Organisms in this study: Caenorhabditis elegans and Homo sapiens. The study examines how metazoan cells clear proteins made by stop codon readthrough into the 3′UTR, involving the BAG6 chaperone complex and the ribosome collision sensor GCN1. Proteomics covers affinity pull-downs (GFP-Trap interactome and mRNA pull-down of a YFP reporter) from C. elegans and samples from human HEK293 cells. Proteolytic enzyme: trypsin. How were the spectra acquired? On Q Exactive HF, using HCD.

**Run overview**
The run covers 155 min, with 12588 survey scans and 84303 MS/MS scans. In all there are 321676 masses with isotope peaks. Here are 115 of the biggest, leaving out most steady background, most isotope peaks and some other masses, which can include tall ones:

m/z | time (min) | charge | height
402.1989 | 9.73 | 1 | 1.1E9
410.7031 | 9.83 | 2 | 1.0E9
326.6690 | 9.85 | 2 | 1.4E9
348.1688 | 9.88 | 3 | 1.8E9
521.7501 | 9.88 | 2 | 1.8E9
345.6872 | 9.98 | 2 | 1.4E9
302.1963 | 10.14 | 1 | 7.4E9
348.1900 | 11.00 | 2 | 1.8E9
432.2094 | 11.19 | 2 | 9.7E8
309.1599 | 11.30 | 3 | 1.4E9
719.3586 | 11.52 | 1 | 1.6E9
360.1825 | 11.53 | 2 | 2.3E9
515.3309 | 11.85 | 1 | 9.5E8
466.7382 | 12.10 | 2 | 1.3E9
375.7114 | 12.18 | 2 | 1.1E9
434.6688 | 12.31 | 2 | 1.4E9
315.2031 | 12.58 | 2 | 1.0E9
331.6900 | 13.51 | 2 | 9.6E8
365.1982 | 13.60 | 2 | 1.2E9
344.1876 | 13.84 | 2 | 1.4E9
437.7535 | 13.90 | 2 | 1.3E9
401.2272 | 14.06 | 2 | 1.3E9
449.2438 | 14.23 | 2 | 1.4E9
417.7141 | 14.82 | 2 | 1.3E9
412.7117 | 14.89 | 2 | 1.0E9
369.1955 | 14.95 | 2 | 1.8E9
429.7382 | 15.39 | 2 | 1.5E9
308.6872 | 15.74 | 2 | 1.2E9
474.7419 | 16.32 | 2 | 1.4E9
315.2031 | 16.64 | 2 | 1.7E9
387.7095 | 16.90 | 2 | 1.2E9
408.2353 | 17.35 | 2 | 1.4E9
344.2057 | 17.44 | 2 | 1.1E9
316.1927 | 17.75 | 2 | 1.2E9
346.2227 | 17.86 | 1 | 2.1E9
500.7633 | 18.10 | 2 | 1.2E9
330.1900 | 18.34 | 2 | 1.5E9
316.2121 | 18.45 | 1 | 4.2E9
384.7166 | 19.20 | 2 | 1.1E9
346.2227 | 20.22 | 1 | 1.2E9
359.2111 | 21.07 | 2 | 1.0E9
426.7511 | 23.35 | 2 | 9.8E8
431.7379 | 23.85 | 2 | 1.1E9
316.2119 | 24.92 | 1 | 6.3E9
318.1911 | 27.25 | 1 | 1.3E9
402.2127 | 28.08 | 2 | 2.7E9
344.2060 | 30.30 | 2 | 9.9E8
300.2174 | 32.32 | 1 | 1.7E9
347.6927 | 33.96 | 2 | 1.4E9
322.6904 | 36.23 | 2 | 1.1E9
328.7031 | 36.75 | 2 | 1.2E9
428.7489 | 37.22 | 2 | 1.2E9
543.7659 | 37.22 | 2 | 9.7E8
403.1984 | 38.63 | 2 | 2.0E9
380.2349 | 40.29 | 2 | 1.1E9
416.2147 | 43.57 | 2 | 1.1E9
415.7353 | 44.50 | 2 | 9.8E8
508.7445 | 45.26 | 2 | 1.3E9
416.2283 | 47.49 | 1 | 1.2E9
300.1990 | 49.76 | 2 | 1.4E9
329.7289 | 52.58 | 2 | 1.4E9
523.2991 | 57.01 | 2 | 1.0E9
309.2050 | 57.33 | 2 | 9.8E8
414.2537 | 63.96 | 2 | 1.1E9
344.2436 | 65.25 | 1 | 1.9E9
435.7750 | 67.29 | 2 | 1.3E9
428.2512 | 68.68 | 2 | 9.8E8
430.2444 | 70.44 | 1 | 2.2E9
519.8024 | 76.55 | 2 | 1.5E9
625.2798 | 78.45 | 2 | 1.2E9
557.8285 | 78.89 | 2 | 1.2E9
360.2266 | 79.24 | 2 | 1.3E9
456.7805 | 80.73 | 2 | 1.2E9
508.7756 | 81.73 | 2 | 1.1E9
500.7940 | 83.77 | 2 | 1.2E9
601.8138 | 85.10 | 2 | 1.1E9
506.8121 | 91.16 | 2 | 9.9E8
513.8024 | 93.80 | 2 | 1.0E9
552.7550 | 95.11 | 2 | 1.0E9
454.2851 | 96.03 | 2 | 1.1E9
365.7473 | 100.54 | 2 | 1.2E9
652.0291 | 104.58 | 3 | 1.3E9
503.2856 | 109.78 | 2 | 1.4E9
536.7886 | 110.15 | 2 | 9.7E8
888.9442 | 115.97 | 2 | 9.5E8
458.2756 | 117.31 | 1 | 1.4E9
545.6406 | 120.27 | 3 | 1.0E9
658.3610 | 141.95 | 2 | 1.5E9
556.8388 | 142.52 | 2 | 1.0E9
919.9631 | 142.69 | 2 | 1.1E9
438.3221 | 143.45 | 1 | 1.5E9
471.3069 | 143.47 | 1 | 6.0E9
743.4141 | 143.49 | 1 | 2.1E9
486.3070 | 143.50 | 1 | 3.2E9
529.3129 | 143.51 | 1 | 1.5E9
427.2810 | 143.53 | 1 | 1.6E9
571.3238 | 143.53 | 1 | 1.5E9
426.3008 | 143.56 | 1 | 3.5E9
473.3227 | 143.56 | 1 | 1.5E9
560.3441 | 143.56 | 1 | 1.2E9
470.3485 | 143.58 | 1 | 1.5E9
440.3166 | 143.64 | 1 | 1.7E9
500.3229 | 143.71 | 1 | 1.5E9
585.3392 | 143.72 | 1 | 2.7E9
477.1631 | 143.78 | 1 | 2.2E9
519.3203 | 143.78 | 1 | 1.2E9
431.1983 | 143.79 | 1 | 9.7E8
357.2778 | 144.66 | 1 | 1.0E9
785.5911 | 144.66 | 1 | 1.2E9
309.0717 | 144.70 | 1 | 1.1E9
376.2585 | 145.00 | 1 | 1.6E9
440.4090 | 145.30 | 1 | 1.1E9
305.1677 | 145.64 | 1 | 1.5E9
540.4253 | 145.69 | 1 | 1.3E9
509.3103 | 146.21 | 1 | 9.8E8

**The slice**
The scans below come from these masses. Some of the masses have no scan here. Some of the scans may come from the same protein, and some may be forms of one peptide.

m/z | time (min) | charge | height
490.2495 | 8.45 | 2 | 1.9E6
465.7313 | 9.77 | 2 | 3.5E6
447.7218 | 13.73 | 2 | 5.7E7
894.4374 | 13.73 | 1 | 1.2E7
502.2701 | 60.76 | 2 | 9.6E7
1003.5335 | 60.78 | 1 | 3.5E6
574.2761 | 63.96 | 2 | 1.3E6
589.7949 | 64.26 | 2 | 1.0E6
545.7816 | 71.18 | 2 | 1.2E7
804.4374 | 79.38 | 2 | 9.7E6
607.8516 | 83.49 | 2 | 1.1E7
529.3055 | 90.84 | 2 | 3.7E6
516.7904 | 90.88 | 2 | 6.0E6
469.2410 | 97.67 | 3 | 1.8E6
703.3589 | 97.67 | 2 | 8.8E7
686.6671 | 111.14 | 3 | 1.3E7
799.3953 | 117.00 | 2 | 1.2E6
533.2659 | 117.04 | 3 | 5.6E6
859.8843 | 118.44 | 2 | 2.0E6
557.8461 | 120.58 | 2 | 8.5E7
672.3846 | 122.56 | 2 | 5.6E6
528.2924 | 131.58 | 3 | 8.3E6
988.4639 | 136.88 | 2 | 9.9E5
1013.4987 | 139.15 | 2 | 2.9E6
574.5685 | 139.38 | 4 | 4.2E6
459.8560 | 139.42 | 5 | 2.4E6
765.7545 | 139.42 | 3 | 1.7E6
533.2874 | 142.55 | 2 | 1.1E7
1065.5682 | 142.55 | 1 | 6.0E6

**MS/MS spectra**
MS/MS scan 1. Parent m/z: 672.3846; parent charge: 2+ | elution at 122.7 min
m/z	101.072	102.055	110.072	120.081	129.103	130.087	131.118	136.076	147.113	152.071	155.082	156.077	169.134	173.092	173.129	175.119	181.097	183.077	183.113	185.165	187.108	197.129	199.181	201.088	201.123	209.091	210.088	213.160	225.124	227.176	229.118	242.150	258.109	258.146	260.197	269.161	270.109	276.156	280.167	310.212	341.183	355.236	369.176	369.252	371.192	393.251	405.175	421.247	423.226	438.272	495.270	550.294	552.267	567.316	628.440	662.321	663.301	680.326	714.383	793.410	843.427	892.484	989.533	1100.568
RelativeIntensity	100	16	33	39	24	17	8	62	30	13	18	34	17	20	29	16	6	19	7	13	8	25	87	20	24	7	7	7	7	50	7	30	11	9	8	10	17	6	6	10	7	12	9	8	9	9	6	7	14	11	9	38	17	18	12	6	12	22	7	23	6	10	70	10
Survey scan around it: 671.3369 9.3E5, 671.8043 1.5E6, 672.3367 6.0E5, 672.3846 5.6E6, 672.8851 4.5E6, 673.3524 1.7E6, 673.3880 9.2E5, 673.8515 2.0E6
Peptide call: ILQPVIQEFEK - high, 99%
Protein: Cullin-2 (cul-2, Q17390)
Assignments: 147.113 is y1, 276.156 is y2, 423.226 is y3, 552.267 is y4, 680.326 is y5, 793.410 is y6, 892.484 is y7, 989.533 is y8, 495.270 is y8^2+, 227.176 is b2, 355.236 is b3, 129.103 is y1-H2O, 130.087 is y1-NH3, 258.146 is y2-H2O, 662.321 is y5-H2O, 663.301 is y5-NH3, 1100.568 is y9-NH3, 550.294 is y9-H2O^2+, 199.181 is a2, 310.212 is internal PVI, 371.192 is internal IQE, 405.175 is internal QEF, 438.272 is internal LQPV, 567.316 is internal PVIQE, 714.383 is internal PVIQEF, 101.072 is imm Q, 102.055 is imm E, 120.081 is imm F

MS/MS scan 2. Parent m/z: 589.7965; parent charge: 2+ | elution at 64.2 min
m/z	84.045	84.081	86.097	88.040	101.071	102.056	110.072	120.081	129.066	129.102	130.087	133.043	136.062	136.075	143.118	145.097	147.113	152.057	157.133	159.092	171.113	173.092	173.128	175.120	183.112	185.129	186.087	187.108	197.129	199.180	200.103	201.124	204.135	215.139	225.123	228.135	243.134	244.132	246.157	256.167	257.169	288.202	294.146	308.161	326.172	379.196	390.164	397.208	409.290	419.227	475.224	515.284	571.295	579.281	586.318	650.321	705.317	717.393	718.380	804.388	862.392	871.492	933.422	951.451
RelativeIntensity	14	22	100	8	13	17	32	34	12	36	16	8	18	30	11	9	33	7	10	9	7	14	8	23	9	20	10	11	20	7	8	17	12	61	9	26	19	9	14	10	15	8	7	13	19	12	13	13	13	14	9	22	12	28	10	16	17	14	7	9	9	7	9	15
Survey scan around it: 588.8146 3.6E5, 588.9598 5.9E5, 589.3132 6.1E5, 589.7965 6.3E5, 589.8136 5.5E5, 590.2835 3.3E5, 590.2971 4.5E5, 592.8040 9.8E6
Peptide call: INFVTENDAR - fairly high, 85%
Protein: Eukaryotic initiation factor 4A (inf-1, P27639)
Assignments: 175.120 is y1, 246.157 is y2, 475.224 is y4, 705.317 is y6, 804.388 is y7, 951.451 is y8, 228.135 is b2, 933.422 is b8, 84.045 is imm E-H2O, 86.097 is imm L/I, 88.040 is imm D, 102.056 is imm E, 120.081 is imm F

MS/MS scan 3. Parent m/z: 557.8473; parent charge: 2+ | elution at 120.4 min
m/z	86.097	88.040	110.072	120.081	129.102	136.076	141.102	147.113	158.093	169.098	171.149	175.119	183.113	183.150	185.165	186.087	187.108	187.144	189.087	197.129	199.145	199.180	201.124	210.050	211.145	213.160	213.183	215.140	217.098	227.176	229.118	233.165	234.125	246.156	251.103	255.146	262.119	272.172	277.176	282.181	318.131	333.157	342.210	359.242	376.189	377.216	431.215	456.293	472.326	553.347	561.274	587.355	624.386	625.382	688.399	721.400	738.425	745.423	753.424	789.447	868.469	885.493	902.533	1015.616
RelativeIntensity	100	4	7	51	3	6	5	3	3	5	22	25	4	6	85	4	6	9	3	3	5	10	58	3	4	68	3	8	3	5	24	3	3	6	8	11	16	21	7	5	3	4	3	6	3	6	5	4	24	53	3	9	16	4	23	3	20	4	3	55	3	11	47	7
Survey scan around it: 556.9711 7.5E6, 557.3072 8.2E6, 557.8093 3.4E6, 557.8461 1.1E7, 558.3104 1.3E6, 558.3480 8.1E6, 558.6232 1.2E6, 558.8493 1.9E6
Peptide call: VLITTDILAR - medium, 75%; alternatively VLITTDLLAR - very low, 20%
Protein: Eukaryotic initiation factor 4A (inf-1, P27639) (or a close relative)
Assignments (best match): 175.119 is y1, 246.156 is y2, 359.242 is y3, 472.326 is y4, 587.355 is y5, 688.399 is y6, 789.447 is y7, 902.533 is y8, 1015.616 is y9, 213.160 is b2, 158.093 is y1-NH3, 342.210 is y3-NH3, 185.165 is a2, 187.144 is internal IT-CO, 197.129 is internal IT-H2O, 199.180 is internal LI-CO, 201.124 is internal DI-CO, 215.140 is internal IT, 227.176 is internal LI, 229.118 is internal DI, 318.131 is internal TTD, 431.215 is internal ITTD, 86.097 is imm L/I, 88.040 is imm D

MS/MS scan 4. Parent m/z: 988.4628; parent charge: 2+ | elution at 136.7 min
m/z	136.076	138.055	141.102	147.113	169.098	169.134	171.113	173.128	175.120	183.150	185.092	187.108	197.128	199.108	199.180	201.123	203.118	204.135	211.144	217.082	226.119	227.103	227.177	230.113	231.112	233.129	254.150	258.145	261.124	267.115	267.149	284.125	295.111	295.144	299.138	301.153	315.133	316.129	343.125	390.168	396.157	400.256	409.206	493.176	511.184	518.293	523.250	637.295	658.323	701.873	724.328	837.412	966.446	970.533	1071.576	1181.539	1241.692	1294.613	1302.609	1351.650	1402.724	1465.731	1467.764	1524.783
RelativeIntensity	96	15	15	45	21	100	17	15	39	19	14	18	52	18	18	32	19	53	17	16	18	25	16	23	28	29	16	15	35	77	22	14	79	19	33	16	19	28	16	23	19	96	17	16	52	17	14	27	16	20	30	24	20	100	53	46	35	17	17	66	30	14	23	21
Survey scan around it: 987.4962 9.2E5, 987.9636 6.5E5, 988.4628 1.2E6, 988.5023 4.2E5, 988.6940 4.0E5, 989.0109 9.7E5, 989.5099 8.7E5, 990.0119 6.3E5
Peptide call: M[Oxidation]FTDIGLSQELSNNFDK isolated at M+1 - high, 99%
Protein: Cullin-2 (cul-2, Q17390)
Assignments: 147.113 is y1, 409.206 is y3, 523.250 is y4, 637.295 is y5, 724.328 is y6, 837.412 is y7, 966.446 is y8, 1181.539 is y10, 1294.613 is y11, 1351.650 is y12, 295.111 is b2, 396.157 is b3, 511.184 is b4, 231.112 is b2-CH4SO, 493.176 is b4-H2O, 267.115 is a2, 258.145 is internal GLS

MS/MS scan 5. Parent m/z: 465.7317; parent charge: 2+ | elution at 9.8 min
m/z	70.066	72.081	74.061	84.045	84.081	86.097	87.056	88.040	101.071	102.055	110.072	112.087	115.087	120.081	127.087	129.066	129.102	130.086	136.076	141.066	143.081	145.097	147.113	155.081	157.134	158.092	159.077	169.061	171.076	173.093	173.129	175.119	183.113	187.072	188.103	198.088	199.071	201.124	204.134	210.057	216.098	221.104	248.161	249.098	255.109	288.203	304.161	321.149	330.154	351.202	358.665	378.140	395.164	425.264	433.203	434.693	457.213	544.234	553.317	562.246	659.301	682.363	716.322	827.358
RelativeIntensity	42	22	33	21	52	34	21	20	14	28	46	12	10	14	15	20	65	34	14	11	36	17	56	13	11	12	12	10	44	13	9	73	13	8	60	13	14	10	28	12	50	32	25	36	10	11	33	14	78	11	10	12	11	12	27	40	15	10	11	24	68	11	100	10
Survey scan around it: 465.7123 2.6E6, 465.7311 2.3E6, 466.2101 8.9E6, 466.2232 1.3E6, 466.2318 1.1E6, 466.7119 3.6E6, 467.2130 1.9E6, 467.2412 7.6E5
Peptide call: [Gln->pyro-Glu]-QHEQHIR - high, 99%
Protein: Tryptophan 2,3-dioxygenase (tdo-2, Q09474)
Assignments: 175.119 is y1, 288.203 is y2, 425.264 is y3, 553.317 is y4, 682.363 is y5, 249.098 is b2, 378.140 is b3, 158.092 is y1-NH3, 84.045 is a1, 221.104 is a2, 457.213 is parent-NH3^2+, 86.097 is imm L/I, 101.071 is imm Q, 102.055 is imm E, 110.072 is imm H, 112.087 is imm R-NH3
Probable co-eluting peptide: NTGPEEER/2 at m/z 466.21, with 216.098 is b2, 304.161 is y2, 433.203 is y3, 562.246 is y4, 659.301 is y5, 716.322 is y6

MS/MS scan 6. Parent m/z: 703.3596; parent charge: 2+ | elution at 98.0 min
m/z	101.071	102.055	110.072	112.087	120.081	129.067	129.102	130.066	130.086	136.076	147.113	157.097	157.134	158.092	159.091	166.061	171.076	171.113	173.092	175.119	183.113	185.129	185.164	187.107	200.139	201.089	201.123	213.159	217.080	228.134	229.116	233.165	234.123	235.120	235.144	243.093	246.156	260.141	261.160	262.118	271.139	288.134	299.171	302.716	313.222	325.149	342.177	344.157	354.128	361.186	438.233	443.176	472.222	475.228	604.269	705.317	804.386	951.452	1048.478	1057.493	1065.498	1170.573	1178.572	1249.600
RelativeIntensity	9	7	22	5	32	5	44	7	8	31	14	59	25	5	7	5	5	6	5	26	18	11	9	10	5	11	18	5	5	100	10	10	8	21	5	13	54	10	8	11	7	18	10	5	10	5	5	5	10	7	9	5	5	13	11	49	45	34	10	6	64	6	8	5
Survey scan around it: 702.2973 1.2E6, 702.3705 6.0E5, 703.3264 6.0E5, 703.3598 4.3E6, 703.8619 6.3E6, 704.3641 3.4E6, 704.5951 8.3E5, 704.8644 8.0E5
Compared with scan 2, the neutral mass is about 227.13 Da heavier. Recurring here: scan 2's y1, y2, y4, y6, y7 and y8.
Peptide call: GVAINFVTENDAR - high, 99%
Protein: Eukaryotic initiation factor 4A (inf-1, P27639)
Assignments: 175.119 is y1, 246.156 is y2, 361.186 is y3, 475.228 is y4, 604.269 is y5, 705.317 is y6, 804.386 is y7, 951.452 is y8, 1065.498 is y9, 1178.572 is y10, 157.097 is b2, 228.134 is b3, 158.092 is y1-NH3, 344.157 is y3-NH3, 1048.478 is y9-NH3, 438.233 is b5-NH3, 129.102 is a2, 200.139 is a3, 157.134 is internal AI-CO, 171.113 is internal VA, 183.113 is internal VT-H2O, 185.129 is internal AI, 201.123 is internal VT, 234.123 is internal NF-CO, 262.118 is internal NF, 299.171 is internal AIN, 102.055 is imm E, 112.087 is imm R-NH3, 120.081 is imm F

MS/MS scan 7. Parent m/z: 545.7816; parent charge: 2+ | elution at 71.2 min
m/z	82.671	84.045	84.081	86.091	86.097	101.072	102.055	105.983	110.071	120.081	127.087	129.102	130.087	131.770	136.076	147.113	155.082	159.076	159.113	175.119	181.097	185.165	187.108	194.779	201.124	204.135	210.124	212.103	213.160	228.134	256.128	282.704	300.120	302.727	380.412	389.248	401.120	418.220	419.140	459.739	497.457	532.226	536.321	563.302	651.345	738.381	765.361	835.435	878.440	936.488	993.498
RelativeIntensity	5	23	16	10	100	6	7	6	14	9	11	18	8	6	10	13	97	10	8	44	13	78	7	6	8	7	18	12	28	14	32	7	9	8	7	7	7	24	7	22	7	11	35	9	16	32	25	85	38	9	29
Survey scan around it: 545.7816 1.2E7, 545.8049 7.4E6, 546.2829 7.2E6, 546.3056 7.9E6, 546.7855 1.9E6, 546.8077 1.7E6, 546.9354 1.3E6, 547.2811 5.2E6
Peptide call: PGTPSDFTIR - high, 99%
Protein: CTD nuclear envelope phosphatase 1 homolog (cnep-1, Q20432)
Assignments: 175.119 is y1, 389.248 is y3, 536.321 is y4, 651.345 is y5, 738.381 is y6, 835.435 is y7, 418.220 is y7^2+, 936.488 is y8, 993.498 is y9, 155.082 is b2, 256.128 is b3, 459.739 is y8-H2O^2+, 127.087 is a2, 228.134 is a3, 159.076 is internal GT, 300.120 is internal PSD, 86.097 is imm L/I, 120.081 is imm F

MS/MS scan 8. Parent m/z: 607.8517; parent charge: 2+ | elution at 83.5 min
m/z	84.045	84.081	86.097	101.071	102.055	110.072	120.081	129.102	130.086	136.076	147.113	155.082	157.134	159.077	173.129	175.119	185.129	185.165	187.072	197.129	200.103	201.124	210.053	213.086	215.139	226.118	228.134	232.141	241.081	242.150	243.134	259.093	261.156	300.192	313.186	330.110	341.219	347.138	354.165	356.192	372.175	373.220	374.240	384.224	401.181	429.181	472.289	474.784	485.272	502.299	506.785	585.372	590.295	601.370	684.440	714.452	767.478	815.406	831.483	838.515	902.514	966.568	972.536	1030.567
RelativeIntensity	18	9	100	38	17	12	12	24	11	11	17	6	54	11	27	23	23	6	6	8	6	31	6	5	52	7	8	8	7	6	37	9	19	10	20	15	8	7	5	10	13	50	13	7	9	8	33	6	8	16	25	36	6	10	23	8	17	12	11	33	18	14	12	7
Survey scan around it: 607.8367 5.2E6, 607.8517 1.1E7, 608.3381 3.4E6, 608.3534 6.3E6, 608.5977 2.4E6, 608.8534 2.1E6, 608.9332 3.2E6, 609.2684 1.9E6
Peptide call: AIQAM[Oxidation]VIVPTR - high, 99%
Protein: ATP-dependent RNA helicase cgh-1 (cgh-1, Q95YF3)
Assignments: 175.119 is y1, 373.220 is y3, 472.289 is y4, 585.372 is y5, 684.440 is y6, 831.483 is y7, 902.514 is y8, 1030.567 is y9, 185.129 is b2, 313.186 is b3, 384.224 is b4, 356.192 is y3-NH3, 767.478 is y7-CH4SO, 838.515 is y8-CH4SO, 506.785 is y9-H2O^2+, 157.134 is a2, 347.138 is internal QAM[Oxidation], 84.045 is imm Q-NH3, 86.097 is imm L/I, 101.071 is imm Q
Probable co-eluting peptide: LEEELVQINK/2 at m/z 607.84, with 147.113 is y1, 243.134 is b2, 261.156 is y2, 372.175 is b3, 374.240 is y3, 502.299 is y4, 601.370 is y5, 714.452 is y6, 972.536 is y8

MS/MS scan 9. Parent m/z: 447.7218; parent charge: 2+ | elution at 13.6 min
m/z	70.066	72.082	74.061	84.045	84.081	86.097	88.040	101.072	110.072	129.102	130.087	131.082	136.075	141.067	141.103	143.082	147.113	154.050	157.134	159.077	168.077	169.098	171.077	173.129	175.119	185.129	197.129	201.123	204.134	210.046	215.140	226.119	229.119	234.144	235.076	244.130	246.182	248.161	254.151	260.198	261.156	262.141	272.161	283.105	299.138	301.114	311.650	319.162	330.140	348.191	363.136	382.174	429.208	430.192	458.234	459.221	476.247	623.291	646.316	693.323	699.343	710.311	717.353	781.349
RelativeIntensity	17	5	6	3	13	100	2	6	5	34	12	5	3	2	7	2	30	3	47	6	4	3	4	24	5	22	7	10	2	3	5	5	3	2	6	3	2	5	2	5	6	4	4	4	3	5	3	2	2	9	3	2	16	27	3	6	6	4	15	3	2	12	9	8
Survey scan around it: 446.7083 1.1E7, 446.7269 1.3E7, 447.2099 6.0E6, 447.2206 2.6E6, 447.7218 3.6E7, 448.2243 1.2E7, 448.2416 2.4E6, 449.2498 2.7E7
Peptide call: LASM[Oxidation]QSNK - high, 99%
Protein: Transthyretin-like protein 15 (ttr-15, Q22288)
Assignments: 147.113 is y1, 261.156 is y2, 348.191 is y3, 476.247 is y4, 710.311 is y6, 781.349 is y7, 185.129 is b2, 272.161 is b3, 129.102 is y1-H2O, 130.087 is y1-NH3, 244.130 is y2-NH3, 458.234 is y4-H2O, 459.221 is y4-NH3, 646.316 is y6-CH4SO, 717.353 is y7-CH4SO, 382.174 is y7-H2O^2+, 254.151 is b3-H2O, 157.134 is a2, 131.082 is internal AS-CO, 141.067 is internal AS-H2O, 159.077 is internal AS, 235.076 is internal SM[Oxidation], 330.140 is internal QSN, 363.136 is internal SM[Oxidation]Q, 84.045 is imm Q-NH3, 84.081 is imm K-NH3, 86.097 is imm L/I, 101.072 is imm Q

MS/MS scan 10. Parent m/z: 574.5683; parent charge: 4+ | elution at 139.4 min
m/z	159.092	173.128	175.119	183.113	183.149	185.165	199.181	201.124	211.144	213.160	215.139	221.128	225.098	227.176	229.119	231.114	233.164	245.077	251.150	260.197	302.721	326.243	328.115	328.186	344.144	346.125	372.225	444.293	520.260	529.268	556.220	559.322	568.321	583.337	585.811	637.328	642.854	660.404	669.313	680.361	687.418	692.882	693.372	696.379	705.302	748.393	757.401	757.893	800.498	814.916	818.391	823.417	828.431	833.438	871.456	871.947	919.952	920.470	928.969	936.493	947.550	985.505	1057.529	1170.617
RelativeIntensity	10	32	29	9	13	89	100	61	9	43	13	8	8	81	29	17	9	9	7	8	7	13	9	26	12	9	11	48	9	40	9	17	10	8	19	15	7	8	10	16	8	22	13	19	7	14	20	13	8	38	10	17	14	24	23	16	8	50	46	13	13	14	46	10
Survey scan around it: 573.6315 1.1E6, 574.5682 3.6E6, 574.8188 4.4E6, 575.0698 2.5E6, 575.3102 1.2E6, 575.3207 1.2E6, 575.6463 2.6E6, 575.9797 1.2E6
Peptide call: ILVLDLDETLIHSHHDGVLR - high, 99%
Protein: CTD nuclear envelope phosphatase 1 homolog (cnep-1, Q20432) (or a close relative)
Assignments: 175.119 is y1, 444.293 is y4, 559.322 is y5, 696.379 is y6, 833.438 is y7, 920.470 is y8, 1057.529 is y9, 529.268 is y9^2+, 1170.617 is y10, 585.811 is y10^2+, 692.882 is y12^2+, 757.401 is y13^2+, 814.916 is y14^2+, 871.456 is y15^2+, 928.969 is y16^2+, 985.505 is y17^2+, 227.176 is b2, 326.243 is b3, 520.260 is y9-H2O^2+, 748.393 is y13-H2O^2+, 919.952 is y16-H2O^2+, 199.181 is a2, 185.165 is internal LV-CO, 201.124 is internal LD-CO, 213.160 is internal LV, 215.139 is internal TL, 225.098 is internal HS, 229.119 is internal LD, 245.077 is internal DE, 251.150 is internal IH, 328.115 is internal DET-H2O, 328.186 is internal VLD, 344.144 is internal DLD, 346.125 is internal DET

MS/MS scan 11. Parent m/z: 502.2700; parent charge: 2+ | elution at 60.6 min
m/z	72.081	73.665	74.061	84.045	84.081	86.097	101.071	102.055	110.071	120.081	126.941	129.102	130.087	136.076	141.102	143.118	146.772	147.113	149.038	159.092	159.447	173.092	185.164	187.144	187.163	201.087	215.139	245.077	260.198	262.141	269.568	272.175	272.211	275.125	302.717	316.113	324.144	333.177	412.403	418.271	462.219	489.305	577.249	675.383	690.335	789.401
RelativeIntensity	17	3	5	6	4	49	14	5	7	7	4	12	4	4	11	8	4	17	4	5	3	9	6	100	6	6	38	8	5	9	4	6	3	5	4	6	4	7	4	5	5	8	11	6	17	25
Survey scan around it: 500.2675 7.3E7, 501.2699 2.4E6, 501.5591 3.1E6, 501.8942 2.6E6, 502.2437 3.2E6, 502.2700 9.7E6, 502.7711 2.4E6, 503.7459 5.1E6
Peptide call: TLVLDEADK - high, 99%
Protein: ATP-dependent RNA helicase cgh-1 (cgh-1, Q95YF3)
Assignments: 147.113 is y1, 262.141 is y2, 333.177 is y3, 462.219 is y4, 577.249 is y5, 690.335 is y6, 789.401 is y7, 215.139 is b2, 129.102 is y1-H2O, 130.087 is y1-NH3, 74.061 is a1, 187.144 is a2, 173.092 is internal EA-CO, 201.087 is internal EA, 245.077 is internal DE, 316.113 is internal DEA, 72.081 is imm V, 84.045 is imm E-H2O, 84.081 is imm K-NH3, 86.097 is imm L/I, 102.055 is imm E

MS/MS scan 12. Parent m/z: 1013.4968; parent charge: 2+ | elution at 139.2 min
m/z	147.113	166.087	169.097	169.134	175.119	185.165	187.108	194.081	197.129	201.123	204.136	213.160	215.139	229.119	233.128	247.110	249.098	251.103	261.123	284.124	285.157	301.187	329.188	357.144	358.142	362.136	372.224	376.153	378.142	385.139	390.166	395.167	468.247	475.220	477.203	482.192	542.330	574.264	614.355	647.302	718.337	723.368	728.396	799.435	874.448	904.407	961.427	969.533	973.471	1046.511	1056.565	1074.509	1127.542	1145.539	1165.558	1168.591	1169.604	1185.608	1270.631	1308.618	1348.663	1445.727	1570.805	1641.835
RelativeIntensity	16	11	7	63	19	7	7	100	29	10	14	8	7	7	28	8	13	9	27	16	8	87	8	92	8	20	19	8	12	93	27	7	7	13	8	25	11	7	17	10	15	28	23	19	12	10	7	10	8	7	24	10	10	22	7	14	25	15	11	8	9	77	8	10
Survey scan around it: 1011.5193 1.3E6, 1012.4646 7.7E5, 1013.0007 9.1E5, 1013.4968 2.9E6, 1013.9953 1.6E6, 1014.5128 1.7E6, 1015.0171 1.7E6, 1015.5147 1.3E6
Peptide call: VM[Oxidation]DLIQ[Deamidated]SAEFPELSAETK isolated at M+1 - very low, 25%
Protein: BTB domain-containing protein (btb-9, O16746), if the peptide is right
Assignments: 147.113 is y1, 874.448 is y8, 1308.618 is y12, 247.110 is b2, 362.136 is b3, 475.220 is b4

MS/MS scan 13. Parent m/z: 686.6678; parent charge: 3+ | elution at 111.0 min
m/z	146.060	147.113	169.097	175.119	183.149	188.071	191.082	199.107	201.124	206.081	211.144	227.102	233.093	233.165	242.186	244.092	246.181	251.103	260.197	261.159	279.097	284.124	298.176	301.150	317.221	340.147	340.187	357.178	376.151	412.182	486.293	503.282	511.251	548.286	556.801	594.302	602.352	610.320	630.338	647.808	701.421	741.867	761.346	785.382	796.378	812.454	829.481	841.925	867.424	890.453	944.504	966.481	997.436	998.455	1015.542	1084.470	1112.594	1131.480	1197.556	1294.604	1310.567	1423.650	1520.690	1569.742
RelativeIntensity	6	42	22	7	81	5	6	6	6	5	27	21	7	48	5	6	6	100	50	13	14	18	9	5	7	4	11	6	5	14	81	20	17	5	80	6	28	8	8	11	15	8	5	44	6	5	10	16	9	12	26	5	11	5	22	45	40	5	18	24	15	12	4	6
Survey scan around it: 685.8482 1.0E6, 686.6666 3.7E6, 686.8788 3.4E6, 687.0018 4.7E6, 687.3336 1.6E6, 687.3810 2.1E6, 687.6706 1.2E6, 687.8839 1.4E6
Peptide call: DYPLSGYNEVRYDPELK - high, 99%
Protein: NADH dehydrogenase [ubiquinone] iron-sulfur protein 3, mitochondrial (nuo-2, Q86NC2)
Assignments: 147.113 is y1, 260.197 is y2, 486.293 is y4, 741.867 is y12^2+, 785.382 is y13^2+, 841.925 is y14^2+, 890.453 is y15^2+, 279.097 is b2, 376.151 is b3, 1294.604 is b11, 647.808 is b11^2+, 242.186 is y2-H2O, 251.103 is a2, 298.176 is internal PLS, 340.187 is internal PEL, 548.286 is internal EVRY
Probable co-eluting peptide: IFPADQVVGEAVK/2 at m/z 686.88, with 246.181 is y2, 261.159 is b2, 317.221 is y3, 503.282 is y5, 602.352 is y6, 701.421 is y7, 829.481 is y8, 944.504 is y9, 1015.542 is y10, 1112.594 is y11

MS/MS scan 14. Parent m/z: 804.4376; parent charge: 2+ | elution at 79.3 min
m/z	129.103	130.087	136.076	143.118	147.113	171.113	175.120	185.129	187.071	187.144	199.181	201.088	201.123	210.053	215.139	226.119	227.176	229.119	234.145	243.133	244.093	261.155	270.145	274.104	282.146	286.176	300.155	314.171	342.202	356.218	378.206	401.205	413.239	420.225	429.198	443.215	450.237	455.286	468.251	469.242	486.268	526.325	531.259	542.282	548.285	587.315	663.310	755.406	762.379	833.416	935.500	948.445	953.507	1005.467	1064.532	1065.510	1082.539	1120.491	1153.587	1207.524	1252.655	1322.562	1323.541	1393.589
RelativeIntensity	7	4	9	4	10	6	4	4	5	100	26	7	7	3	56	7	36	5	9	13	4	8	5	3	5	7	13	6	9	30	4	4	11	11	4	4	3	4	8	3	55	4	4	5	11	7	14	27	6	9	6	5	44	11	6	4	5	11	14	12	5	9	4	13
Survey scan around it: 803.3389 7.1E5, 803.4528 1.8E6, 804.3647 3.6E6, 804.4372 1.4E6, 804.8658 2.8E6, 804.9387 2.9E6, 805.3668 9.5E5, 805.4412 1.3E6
Peptide call: ILEVAEPTPATPQNK - high, 99%
Protein: NADH dehydrogenase [ubiquinone] iron-sulfur protein 3, mitochondrial (nuo-2, Q86NC2)
Assignments: 147.113 is y1, 261.155 is y2, 486.268 is y4, 587.315 is y5, 755.406 is y7, 378.206 is y7^2+, 953.507 is y9, 1082.539 is y10, 1153.587 is y11, 1252.655 is y12, 227.176 is b2, 356.218 is b3, 455.286 is b4, 526.325 is b5, 129.103 is y1-H2O, 130.087 is y1-NH3, 469.242 is y4-NH3, 935.500 is y9-H2O, 468.251 is y9-H2O^2+, 1064.532 is y10-H2O, 199.181 is a2, 143.118 is internal VA-CO, 171.113 is internal VA, 201.088 is internal AE, 201.123 is internal EV-CO, 215.139 is internal LE-CO, 226.119 is internal PQ, 229.119 is internal EV, 243.133 is internal LE, 270.145 is internal TPA, 282.146 is internal EVA-H2O, 300.155 is internal EVA, 342.202 is internal LEV, 413.239 is internal LEVA, 429.198 is internal EVAE

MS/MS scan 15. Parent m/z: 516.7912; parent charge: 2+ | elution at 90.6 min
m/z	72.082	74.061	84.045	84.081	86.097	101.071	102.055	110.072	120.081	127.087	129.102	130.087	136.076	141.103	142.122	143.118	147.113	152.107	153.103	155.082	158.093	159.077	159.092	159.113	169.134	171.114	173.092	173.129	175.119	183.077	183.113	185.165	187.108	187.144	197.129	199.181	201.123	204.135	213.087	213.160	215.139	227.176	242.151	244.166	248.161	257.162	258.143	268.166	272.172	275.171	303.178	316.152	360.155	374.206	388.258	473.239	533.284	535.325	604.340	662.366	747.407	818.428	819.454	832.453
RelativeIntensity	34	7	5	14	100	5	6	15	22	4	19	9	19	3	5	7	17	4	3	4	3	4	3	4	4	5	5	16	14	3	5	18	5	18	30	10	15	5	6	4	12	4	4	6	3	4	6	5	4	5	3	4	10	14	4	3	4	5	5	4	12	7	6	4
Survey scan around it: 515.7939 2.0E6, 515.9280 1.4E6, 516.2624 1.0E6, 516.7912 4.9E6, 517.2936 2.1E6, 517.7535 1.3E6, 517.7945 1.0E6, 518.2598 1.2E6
Peptide call: LTAPDFIQK - high, 99%
Protein: CCR4-NOT transcription complex subunit 11 (ntl-11, Q9NA34)
Assignments: 147.113 is y1, 275.171 is y2, 388.258 is y3, 535.325 is y4, 268.166 is y4^2+, 747.407 is y6, 374.206 is y6^2+, 215.139 is b2, 129.102 is y1-H2O, 130.087 is y1-NH3, 257.162 is y2-H2O, 258.143 is y2-NH3, 197.129 is b2-H2O, 187.144 is a2, 155.082 is internal TA-H2O, 173.092 is internal TA, 213.087 is internal PD, 242.151 is internal IQ, 360.155 is internal PDF, 473.239 is internal PDFI, 74.061 is imm T, 84.045 is imm Q-NH3, 84.081 is imm K-NH3, 86.097 is imm L/I, 101.071 is imm Q, 120.081 is imm F

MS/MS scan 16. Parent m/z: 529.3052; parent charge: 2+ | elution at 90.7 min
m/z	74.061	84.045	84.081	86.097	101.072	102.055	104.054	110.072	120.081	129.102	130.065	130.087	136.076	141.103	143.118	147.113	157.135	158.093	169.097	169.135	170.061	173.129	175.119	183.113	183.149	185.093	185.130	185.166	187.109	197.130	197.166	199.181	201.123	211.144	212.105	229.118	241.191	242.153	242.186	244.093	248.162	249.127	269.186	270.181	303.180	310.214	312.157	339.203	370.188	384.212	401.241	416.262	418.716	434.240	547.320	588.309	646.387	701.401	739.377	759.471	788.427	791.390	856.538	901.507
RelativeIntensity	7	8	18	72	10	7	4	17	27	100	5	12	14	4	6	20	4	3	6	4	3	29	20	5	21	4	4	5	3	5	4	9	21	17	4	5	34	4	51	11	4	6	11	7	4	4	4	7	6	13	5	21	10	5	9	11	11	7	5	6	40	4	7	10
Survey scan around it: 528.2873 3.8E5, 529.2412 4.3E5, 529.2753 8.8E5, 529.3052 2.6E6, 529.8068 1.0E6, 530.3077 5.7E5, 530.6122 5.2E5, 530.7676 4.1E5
Peptide call: no reliable match

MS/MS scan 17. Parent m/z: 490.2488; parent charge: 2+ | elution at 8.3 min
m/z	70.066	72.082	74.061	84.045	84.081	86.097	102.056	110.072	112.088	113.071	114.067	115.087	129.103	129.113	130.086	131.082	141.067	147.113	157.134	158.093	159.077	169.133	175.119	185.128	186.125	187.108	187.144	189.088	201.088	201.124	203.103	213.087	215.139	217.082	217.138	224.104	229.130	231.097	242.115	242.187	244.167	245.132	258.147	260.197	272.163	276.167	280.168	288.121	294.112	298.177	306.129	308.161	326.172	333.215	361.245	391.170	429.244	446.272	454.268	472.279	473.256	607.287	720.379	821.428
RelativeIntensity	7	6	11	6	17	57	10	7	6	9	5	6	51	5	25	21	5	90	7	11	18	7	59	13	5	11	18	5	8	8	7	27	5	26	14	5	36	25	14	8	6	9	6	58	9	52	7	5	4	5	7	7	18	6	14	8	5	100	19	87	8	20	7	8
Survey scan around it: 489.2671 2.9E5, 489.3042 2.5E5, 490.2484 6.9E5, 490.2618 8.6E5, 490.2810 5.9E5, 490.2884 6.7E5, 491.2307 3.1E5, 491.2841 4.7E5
Peptide call: GTTIC[Carbamidomethyl]NK[Carboxymethyl]K - medium, 75%
Protein: Transthyretin-like protein 15 (ttr-15, Q22288), if the peptide is right
Assignments: 147.113 is y1, 333.215 is y2, 607.287 is y4, 720.379 is y5, 821.428 is y6, 159.077 is b2, 129.103 is y1-H2O, 130.086 is y1-NH3, 429.244 is y3-H2O, 141.067 is b2-H2O, 242.115 is b3-H2O, 131.082 is a2, 74.061 is imm T, 84.081 is imm K-NH3, 86.097 is imm L/I

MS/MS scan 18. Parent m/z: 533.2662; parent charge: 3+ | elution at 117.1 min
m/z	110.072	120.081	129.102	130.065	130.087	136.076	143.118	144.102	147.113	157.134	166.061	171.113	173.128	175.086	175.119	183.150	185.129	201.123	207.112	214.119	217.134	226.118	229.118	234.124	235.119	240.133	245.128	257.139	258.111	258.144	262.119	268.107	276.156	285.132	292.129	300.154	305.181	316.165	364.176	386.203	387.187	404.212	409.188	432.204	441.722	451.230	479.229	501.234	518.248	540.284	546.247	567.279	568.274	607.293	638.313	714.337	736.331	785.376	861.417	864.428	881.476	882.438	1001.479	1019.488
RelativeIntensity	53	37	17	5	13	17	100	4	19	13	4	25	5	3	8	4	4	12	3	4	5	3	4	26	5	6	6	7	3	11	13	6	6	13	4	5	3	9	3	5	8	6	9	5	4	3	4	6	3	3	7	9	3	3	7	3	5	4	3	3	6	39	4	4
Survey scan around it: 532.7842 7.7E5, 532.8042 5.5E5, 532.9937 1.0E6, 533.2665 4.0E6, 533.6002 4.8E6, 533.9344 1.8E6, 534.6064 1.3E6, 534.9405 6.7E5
Peptide call: AVNFFHPFAYQEK - high, 99%
Protein: Uncharacterized protein B0361.9 (B0361.9, Q10952)
Assignments: 147.113 is y1, 276.156 is y2, 404.212 is y3, 567.279 is y4, 638.313 is y5, 785.376 is y6, 882.438 is y7, 441.722 is y7^2+, 1019.488 is y8, 714.337 is y11^2+, 171.113 is b2, 129.102 is y1-H2O, 130.087 is y1-NH3, 258.144 is y2-H2O, 386.203 is y3-H2O, 387.187 is y3-NH3, 864.428 is y7-H2O, 1001.479 is y8-H2O, 143.118 is a2, 214.119 is internal VN, 217.134 is internal PF-CO, 234.124 is internal NF-CO, 235.119 is internal HP, 245.128 is internal PF, 257.139 is internal FH-CO, 262.119 is internal NF, 285.132 is internal FH, 292.129 is internal YQ, 316.165 is internal PFA, 409.188 is internal NFF, 432.204 is internal FFH, 479.229 is internal PFAY, 546.247 is internal NFFH, 736.331 is internal PFAYQE, 110.072 is imm H, 120.081 is imm F, 136.076 is imm Y

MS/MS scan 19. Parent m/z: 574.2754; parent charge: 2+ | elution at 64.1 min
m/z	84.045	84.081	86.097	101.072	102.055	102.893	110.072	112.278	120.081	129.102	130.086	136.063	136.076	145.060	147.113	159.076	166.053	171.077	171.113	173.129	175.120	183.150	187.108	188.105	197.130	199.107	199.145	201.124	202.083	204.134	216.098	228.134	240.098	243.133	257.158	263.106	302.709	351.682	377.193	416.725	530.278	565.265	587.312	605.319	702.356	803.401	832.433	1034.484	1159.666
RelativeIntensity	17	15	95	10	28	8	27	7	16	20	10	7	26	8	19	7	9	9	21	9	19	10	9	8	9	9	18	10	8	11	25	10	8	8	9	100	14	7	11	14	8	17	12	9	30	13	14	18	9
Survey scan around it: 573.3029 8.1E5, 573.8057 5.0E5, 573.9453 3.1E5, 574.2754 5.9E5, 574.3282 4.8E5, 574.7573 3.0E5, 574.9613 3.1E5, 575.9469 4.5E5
Peptide call: QSETPLDMAR - high, 99%
Protein: Palmitoyltransferase (dhhc-14, H2KYE9)
Assignments: 175.120 is y1, 377.193 is y3, 702.356 is y6, 351.682 is y6^2+, 803.401 is y7, 216.098 is b2, 101.072 is a1, 188.105 is a2, 565.265 is parent-H2O^2+, 84.045 is imm E-H2O, 86.097 is imm L/I, 102.055 is imm E

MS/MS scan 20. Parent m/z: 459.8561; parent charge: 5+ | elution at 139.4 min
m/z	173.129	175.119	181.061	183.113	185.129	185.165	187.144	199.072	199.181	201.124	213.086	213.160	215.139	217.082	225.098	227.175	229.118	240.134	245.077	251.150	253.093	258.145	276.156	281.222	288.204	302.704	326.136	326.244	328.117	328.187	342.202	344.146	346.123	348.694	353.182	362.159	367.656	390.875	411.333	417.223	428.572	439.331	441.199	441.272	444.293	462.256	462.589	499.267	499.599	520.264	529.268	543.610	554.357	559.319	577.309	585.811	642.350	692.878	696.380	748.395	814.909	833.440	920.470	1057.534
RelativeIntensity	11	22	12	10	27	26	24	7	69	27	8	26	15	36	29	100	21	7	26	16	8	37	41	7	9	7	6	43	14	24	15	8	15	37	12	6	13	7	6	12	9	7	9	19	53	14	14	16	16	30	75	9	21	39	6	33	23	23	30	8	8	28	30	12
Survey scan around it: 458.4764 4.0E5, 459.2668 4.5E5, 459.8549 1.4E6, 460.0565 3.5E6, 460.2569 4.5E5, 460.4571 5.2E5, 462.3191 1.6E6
The same neutral mass as scan 10, in a different charge state and at about the same time. Recurring here: that scan's y6, y7, y8, y9, y9^2+, y10^2+, y12^2+ and y14^2+.
Peptide call: ILVLDLDETLIHSHHDGVLR - high, 99%
Protein: CTD nuclear envelope phosphatase 1 homolog (cnep-1, Q20432) (or a close relative)
Assignments: 175.119 is y1, 288.204 is y2, 444.293 is y4, 559.319 is y5, 696.380 is y6, 348.694 is y6^2+, 833.440 is y7, 417.223 is y7^2+, 920.470 is y8, 1057.534 is y9, 529.268 is y9^2+, 353.182 is y9^3+, 585.811 is y10^2+, 390.875 is y10^3+, 642.350 is y11^2+, 428.572 is y11^3+, 692.878 is y12^2+, 462.256 is y12^3+, 814.909 is y14^2+, 543.610 is y14^3+, 227.175 is b2, 326.244 is b3, 439.331 is b4, 554.357 is b5, 520.264 is y9-H2O^2+, 748.395 is y13-H2O^2+, 199.181 is a2, 411.333 is a4, 185.165 is internal LV-CO, 187.144 is internal TL-CO, 201.124 is internal LD-CO, 213.160 is internal LV, 215.139 is internal TL, 217.082 is internal DE-CO, 225.098 is internal HS, 229.118 is internal LD, 245.077 is internal DE, 251.150 is internal IH, 253.093 is internal HD, 328.117 is internal DET-H2O, 328.187 is internal VLD, 342.202 is internal LDL, 344.146 is internal DLD, 346.123 is internal DET, 362.159 is internal HSH, 441.272 is internal LVLD, 462.589 is y12^3+ isotope

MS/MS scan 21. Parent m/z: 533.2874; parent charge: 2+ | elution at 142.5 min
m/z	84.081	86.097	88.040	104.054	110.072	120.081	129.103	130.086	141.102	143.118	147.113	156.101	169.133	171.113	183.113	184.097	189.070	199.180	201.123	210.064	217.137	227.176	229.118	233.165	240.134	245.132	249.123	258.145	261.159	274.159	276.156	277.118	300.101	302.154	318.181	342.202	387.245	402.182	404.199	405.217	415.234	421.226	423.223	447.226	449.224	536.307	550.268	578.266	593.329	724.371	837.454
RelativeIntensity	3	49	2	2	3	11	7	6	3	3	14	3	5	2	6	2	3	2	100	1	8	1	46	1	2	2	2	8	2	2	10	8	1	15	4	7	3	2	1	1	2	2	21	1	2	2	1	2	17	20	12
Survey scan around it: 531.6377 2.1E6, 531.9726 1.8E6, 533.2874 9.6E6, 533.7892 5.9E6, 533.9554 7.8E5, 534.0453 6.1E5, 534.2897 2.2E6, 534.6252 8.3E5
Peptide call: DLLMGIFEK - high, 99%
Protein: ATP-dependent RNA helicase cgh-1 (cgh-1, Q95YF3)
Assignments: 147.113 is y1, 276.156 is y2, 423.223 is y3, 536.307 is y4, 593.329 is y5, 724.371 is y6, 837.454 is y7, 229.118 is b2, 342.202 is b3, 129.103 is y1-H2O, 130.086 is y1-NH3, 258.145 is y2-H2O, 405.217 is y3-H2O, 88.040 is a1, 201.123 is a2, 143.118 is internal GI-CO, 171.113 is internal GI, 189.070 is internal MG, 199.180 is internal LL-CO, 217.137 is internal LM-CO, 227.176 is internal LL, 233.165 is internal IF-CO, 245.132 is internal LM, 249.123 is internal FE-CO, 261.159 is internal IF, 277.118 is internal FE, 302.154 is internal LMG, 318.181 is internal GIF, 415.234 is internal LLMG, 447.226 is internal GIFE, 449.224 is internal MGIF, 84.081 is imm K-NH3, 86.097 is imm L/I, 104.054 is imm M, 120.081 is imm F

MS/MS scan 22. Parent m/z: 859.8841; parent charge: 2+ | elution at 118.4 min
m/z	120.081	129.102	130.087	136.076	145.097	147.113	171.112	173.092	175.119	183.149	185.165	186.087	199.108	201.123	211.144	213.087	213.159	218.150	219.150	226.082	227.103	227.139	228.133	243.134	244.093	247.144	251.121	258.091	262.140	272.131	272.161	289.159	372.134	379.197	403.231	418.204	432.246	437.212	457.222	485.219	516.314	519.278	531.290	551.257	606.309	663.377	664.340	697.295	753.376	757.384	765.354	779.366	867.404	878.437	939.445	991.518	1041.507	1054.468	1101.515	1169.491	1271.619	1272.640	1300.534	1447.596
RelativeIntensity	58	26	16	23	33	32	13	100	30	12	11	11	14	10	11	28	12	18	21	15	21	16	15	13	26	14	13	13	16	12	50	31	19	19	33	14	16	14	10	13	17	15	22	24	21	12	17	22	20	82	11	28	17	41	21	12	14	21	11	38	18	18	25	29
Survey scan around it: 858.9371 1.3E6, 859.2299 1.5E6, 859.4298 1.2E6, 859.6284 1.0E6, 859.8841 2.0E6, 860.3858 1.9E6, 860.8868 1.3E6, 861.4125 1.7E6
Peptide call: TAVFMDDGEFSSGLDK - high, 99%
Protein: Cullin-2 (cul-2, Q17390)
Assignments: 147.113 is y1, 262.140 is y2, 432.246 is y4, 519.278 is y5, 606.309 is y6, 753.376 is y7, 939.445 is y9, 1054.468 is y10, 1169.491 is y11, 1300.534 is y12, 1447.596 is y13, 173.092 is b2, 272.161 is b3, 129.102 is y1-H2O, 130.087 is y1-NH3, 145.097 is a2, 120.081 is imm F

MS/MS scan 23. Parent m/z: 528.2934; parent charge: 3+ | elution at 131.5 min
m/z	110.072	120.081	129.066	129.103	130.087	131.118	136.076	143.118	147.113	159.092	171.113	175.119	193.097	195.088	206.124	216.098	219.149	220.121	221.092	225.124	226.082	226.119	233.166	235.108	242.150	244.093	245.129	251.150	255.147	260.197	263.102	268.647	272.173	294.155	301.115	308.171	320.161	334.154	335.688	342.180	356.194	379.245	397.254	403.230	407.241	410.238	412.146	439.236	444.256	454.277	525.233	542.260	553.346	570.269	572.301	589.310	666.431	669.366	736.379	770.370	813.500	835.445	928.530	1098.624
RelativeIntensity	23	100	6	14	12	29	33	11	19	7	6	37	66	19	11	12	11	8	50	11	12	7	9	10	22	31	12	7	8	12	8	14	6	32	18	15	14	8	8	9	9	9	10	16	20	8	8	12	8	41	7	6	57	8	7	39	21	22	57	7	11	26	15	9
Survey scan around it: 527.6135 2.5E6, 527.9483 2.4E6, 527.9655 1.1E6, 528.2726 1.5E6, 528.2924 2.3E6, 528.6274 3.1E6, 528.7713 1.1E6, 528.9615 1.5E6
Peptide call: LQNEGIDFLVGHIK - high, 99%
Protein: BTB domain-containing protein (btb-9, O16746)
Assignments: 147.113 is y1, 260.197 is y2, 397.254 is y3, 454.277 is y4, 553.346 is y5, 666.431 is y6, 813.500 is y7, 928.530 is y8, 1098.624 is y10, 242.150 is b2, 356.194 is b3, 542.260 is b5, 770.370 is b7, 129.103 is y1-H2O, 130.087 is y1-NH3, 379.245 is y3-H2O, 225.124 is b2-NH3, 525.233 is b5-NH3, 294.155 is internal VGH, 301.115 is internal NEG, 308.171 is internal GHI, 407.241 is internal LVGH, 110.072 is imm H, 120.081 is imm F

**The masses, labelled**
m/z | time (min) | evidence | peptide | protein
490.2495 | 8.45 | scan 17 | GTTIC[Carbamidomethyl]NK[Carboxymethyl]K (uncertain) | ttr-15, if the peptide is right
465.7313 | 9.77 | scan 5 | [Gln->pyro-Glu]-QHEQHIR | tdo-2
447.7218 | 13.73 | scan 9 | LASM[Oxidation]QSNK | ttr-15
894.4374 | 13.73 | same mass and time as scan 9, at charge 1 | LASM[Oxidation]QSNK | ttr-15
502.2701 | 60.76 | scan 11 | TLVLDEADK | cgh-1
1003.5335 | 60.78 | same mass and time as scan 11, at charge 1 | TLVLDEADK | cgh-1
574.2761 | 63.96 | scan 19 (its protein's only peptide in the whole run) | QSETPLDMAR | dhhc-14 (rests on one peptide)
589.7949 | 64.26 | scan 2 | INFVTENDAR | inf-1
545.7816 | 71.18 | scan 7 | PGTPSDFTIR | cnep-1
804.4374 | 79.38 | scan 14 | ILEVAEPTPATPQNK | nuo-2
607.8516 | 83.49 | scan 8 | AIQAM[Oxidation]VIVPTR | cgh-1
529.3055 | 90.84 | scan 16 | no label | -
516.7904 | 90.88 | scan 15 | LTAPDFIQK | ntl-11
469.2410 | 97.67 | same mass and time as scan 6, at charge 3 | GVAINFVTENDAR | inf-1
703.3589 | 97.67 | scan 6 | GVAINFVTENDAR | inf-1
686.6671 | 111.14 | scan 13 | DYPLSGYNEVRYDPELK | nuo-2
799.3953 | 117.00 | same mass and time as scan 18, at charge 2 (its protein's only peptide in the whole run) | AVNFFHPFAYQEK | B0361.9 (rests on one peptide)
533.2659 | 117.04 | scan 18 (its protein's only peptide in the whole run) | AVNFFHPFAYQEK | B0361.9 (rests on one peptide)
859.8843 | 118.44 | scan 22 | TAVFMDDGEFSSGLDK | cul-2
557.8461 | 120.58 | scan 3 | VLITTDILAR (I or L uncertain) | inf-1 (or a close relative)
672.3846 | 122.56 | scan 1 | ILQPVIQEFEK | cul-2
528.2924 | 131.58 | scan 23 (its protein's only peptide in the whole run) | LQNEGIDFLVGHIK | btb-9 (rests on one peptide)
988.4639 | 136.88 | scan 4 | M[Oxidation]FTDIGLSQELSNNFDK isolated at M+1 | cul-2
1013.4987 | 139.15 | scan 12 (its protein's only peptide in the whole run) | VM[Oxidation]DLIQ[Deamidated]SAEFPELSAETK isolated at M+1 (only a guess) | btb-9, if the peptide is right (rests on one peptide)
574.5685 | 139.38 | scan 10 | ILVLDLDETLIHSHHDGVLR | cnep-1 (or a close relative)
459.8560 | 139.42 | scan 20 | ILVLDLDETLIHSHHDGVLR | cnep-1 (or a close relative)
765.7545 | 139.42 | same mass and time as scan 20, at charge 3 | ILVLDLDETLIHSHHDGVLR | cnep-1 (or a close relative)
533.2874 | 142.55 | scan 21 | DLLMGIFEK | cgh-1
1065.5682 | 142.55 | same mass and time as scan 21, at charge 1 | DLLMGIFEK | cgh-1

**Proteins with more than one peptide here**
- Scans 1, 4 and 22: 3 peptides of Cullin-2 (cul-2, Q17390). These scans cover residues 388-403, 510-526 and 580-590 of its 791 residues.
- Scans 2, 3 and 6: 3 peptides of Eukaryotic initiation factor 4A (inf-1, P27639). These scans cover residues 321-330 and 366-378 of its 402 residues. 1 of the peptides could also come from a close relative.
- Scans 7, 10 and 20: 2 peptides of CTD nuclear envelope phosphatase 1 homolog (cnep-1, Q20432). These scans cover residues 59-78 and 83-92 of its 246 residues. 1 of the peptides could also come from a close relative.
- Scans 8, 11 and 21: 3 peptides of ATP-dependent RNA helicase cgh-1 (cgh-1, Q95YF3). These scans cover residues 53-61, 111-121 and 188-196 of its 430 residues.
- Scans 13 and 14: 2 peptides of NADH dehydrogenase [ubiquinone] iron-sulfur protein 3, mitochondrial (nuo-2, Q86NC2). These scans cover residues 198-214 and 254-268 of its 268 residues.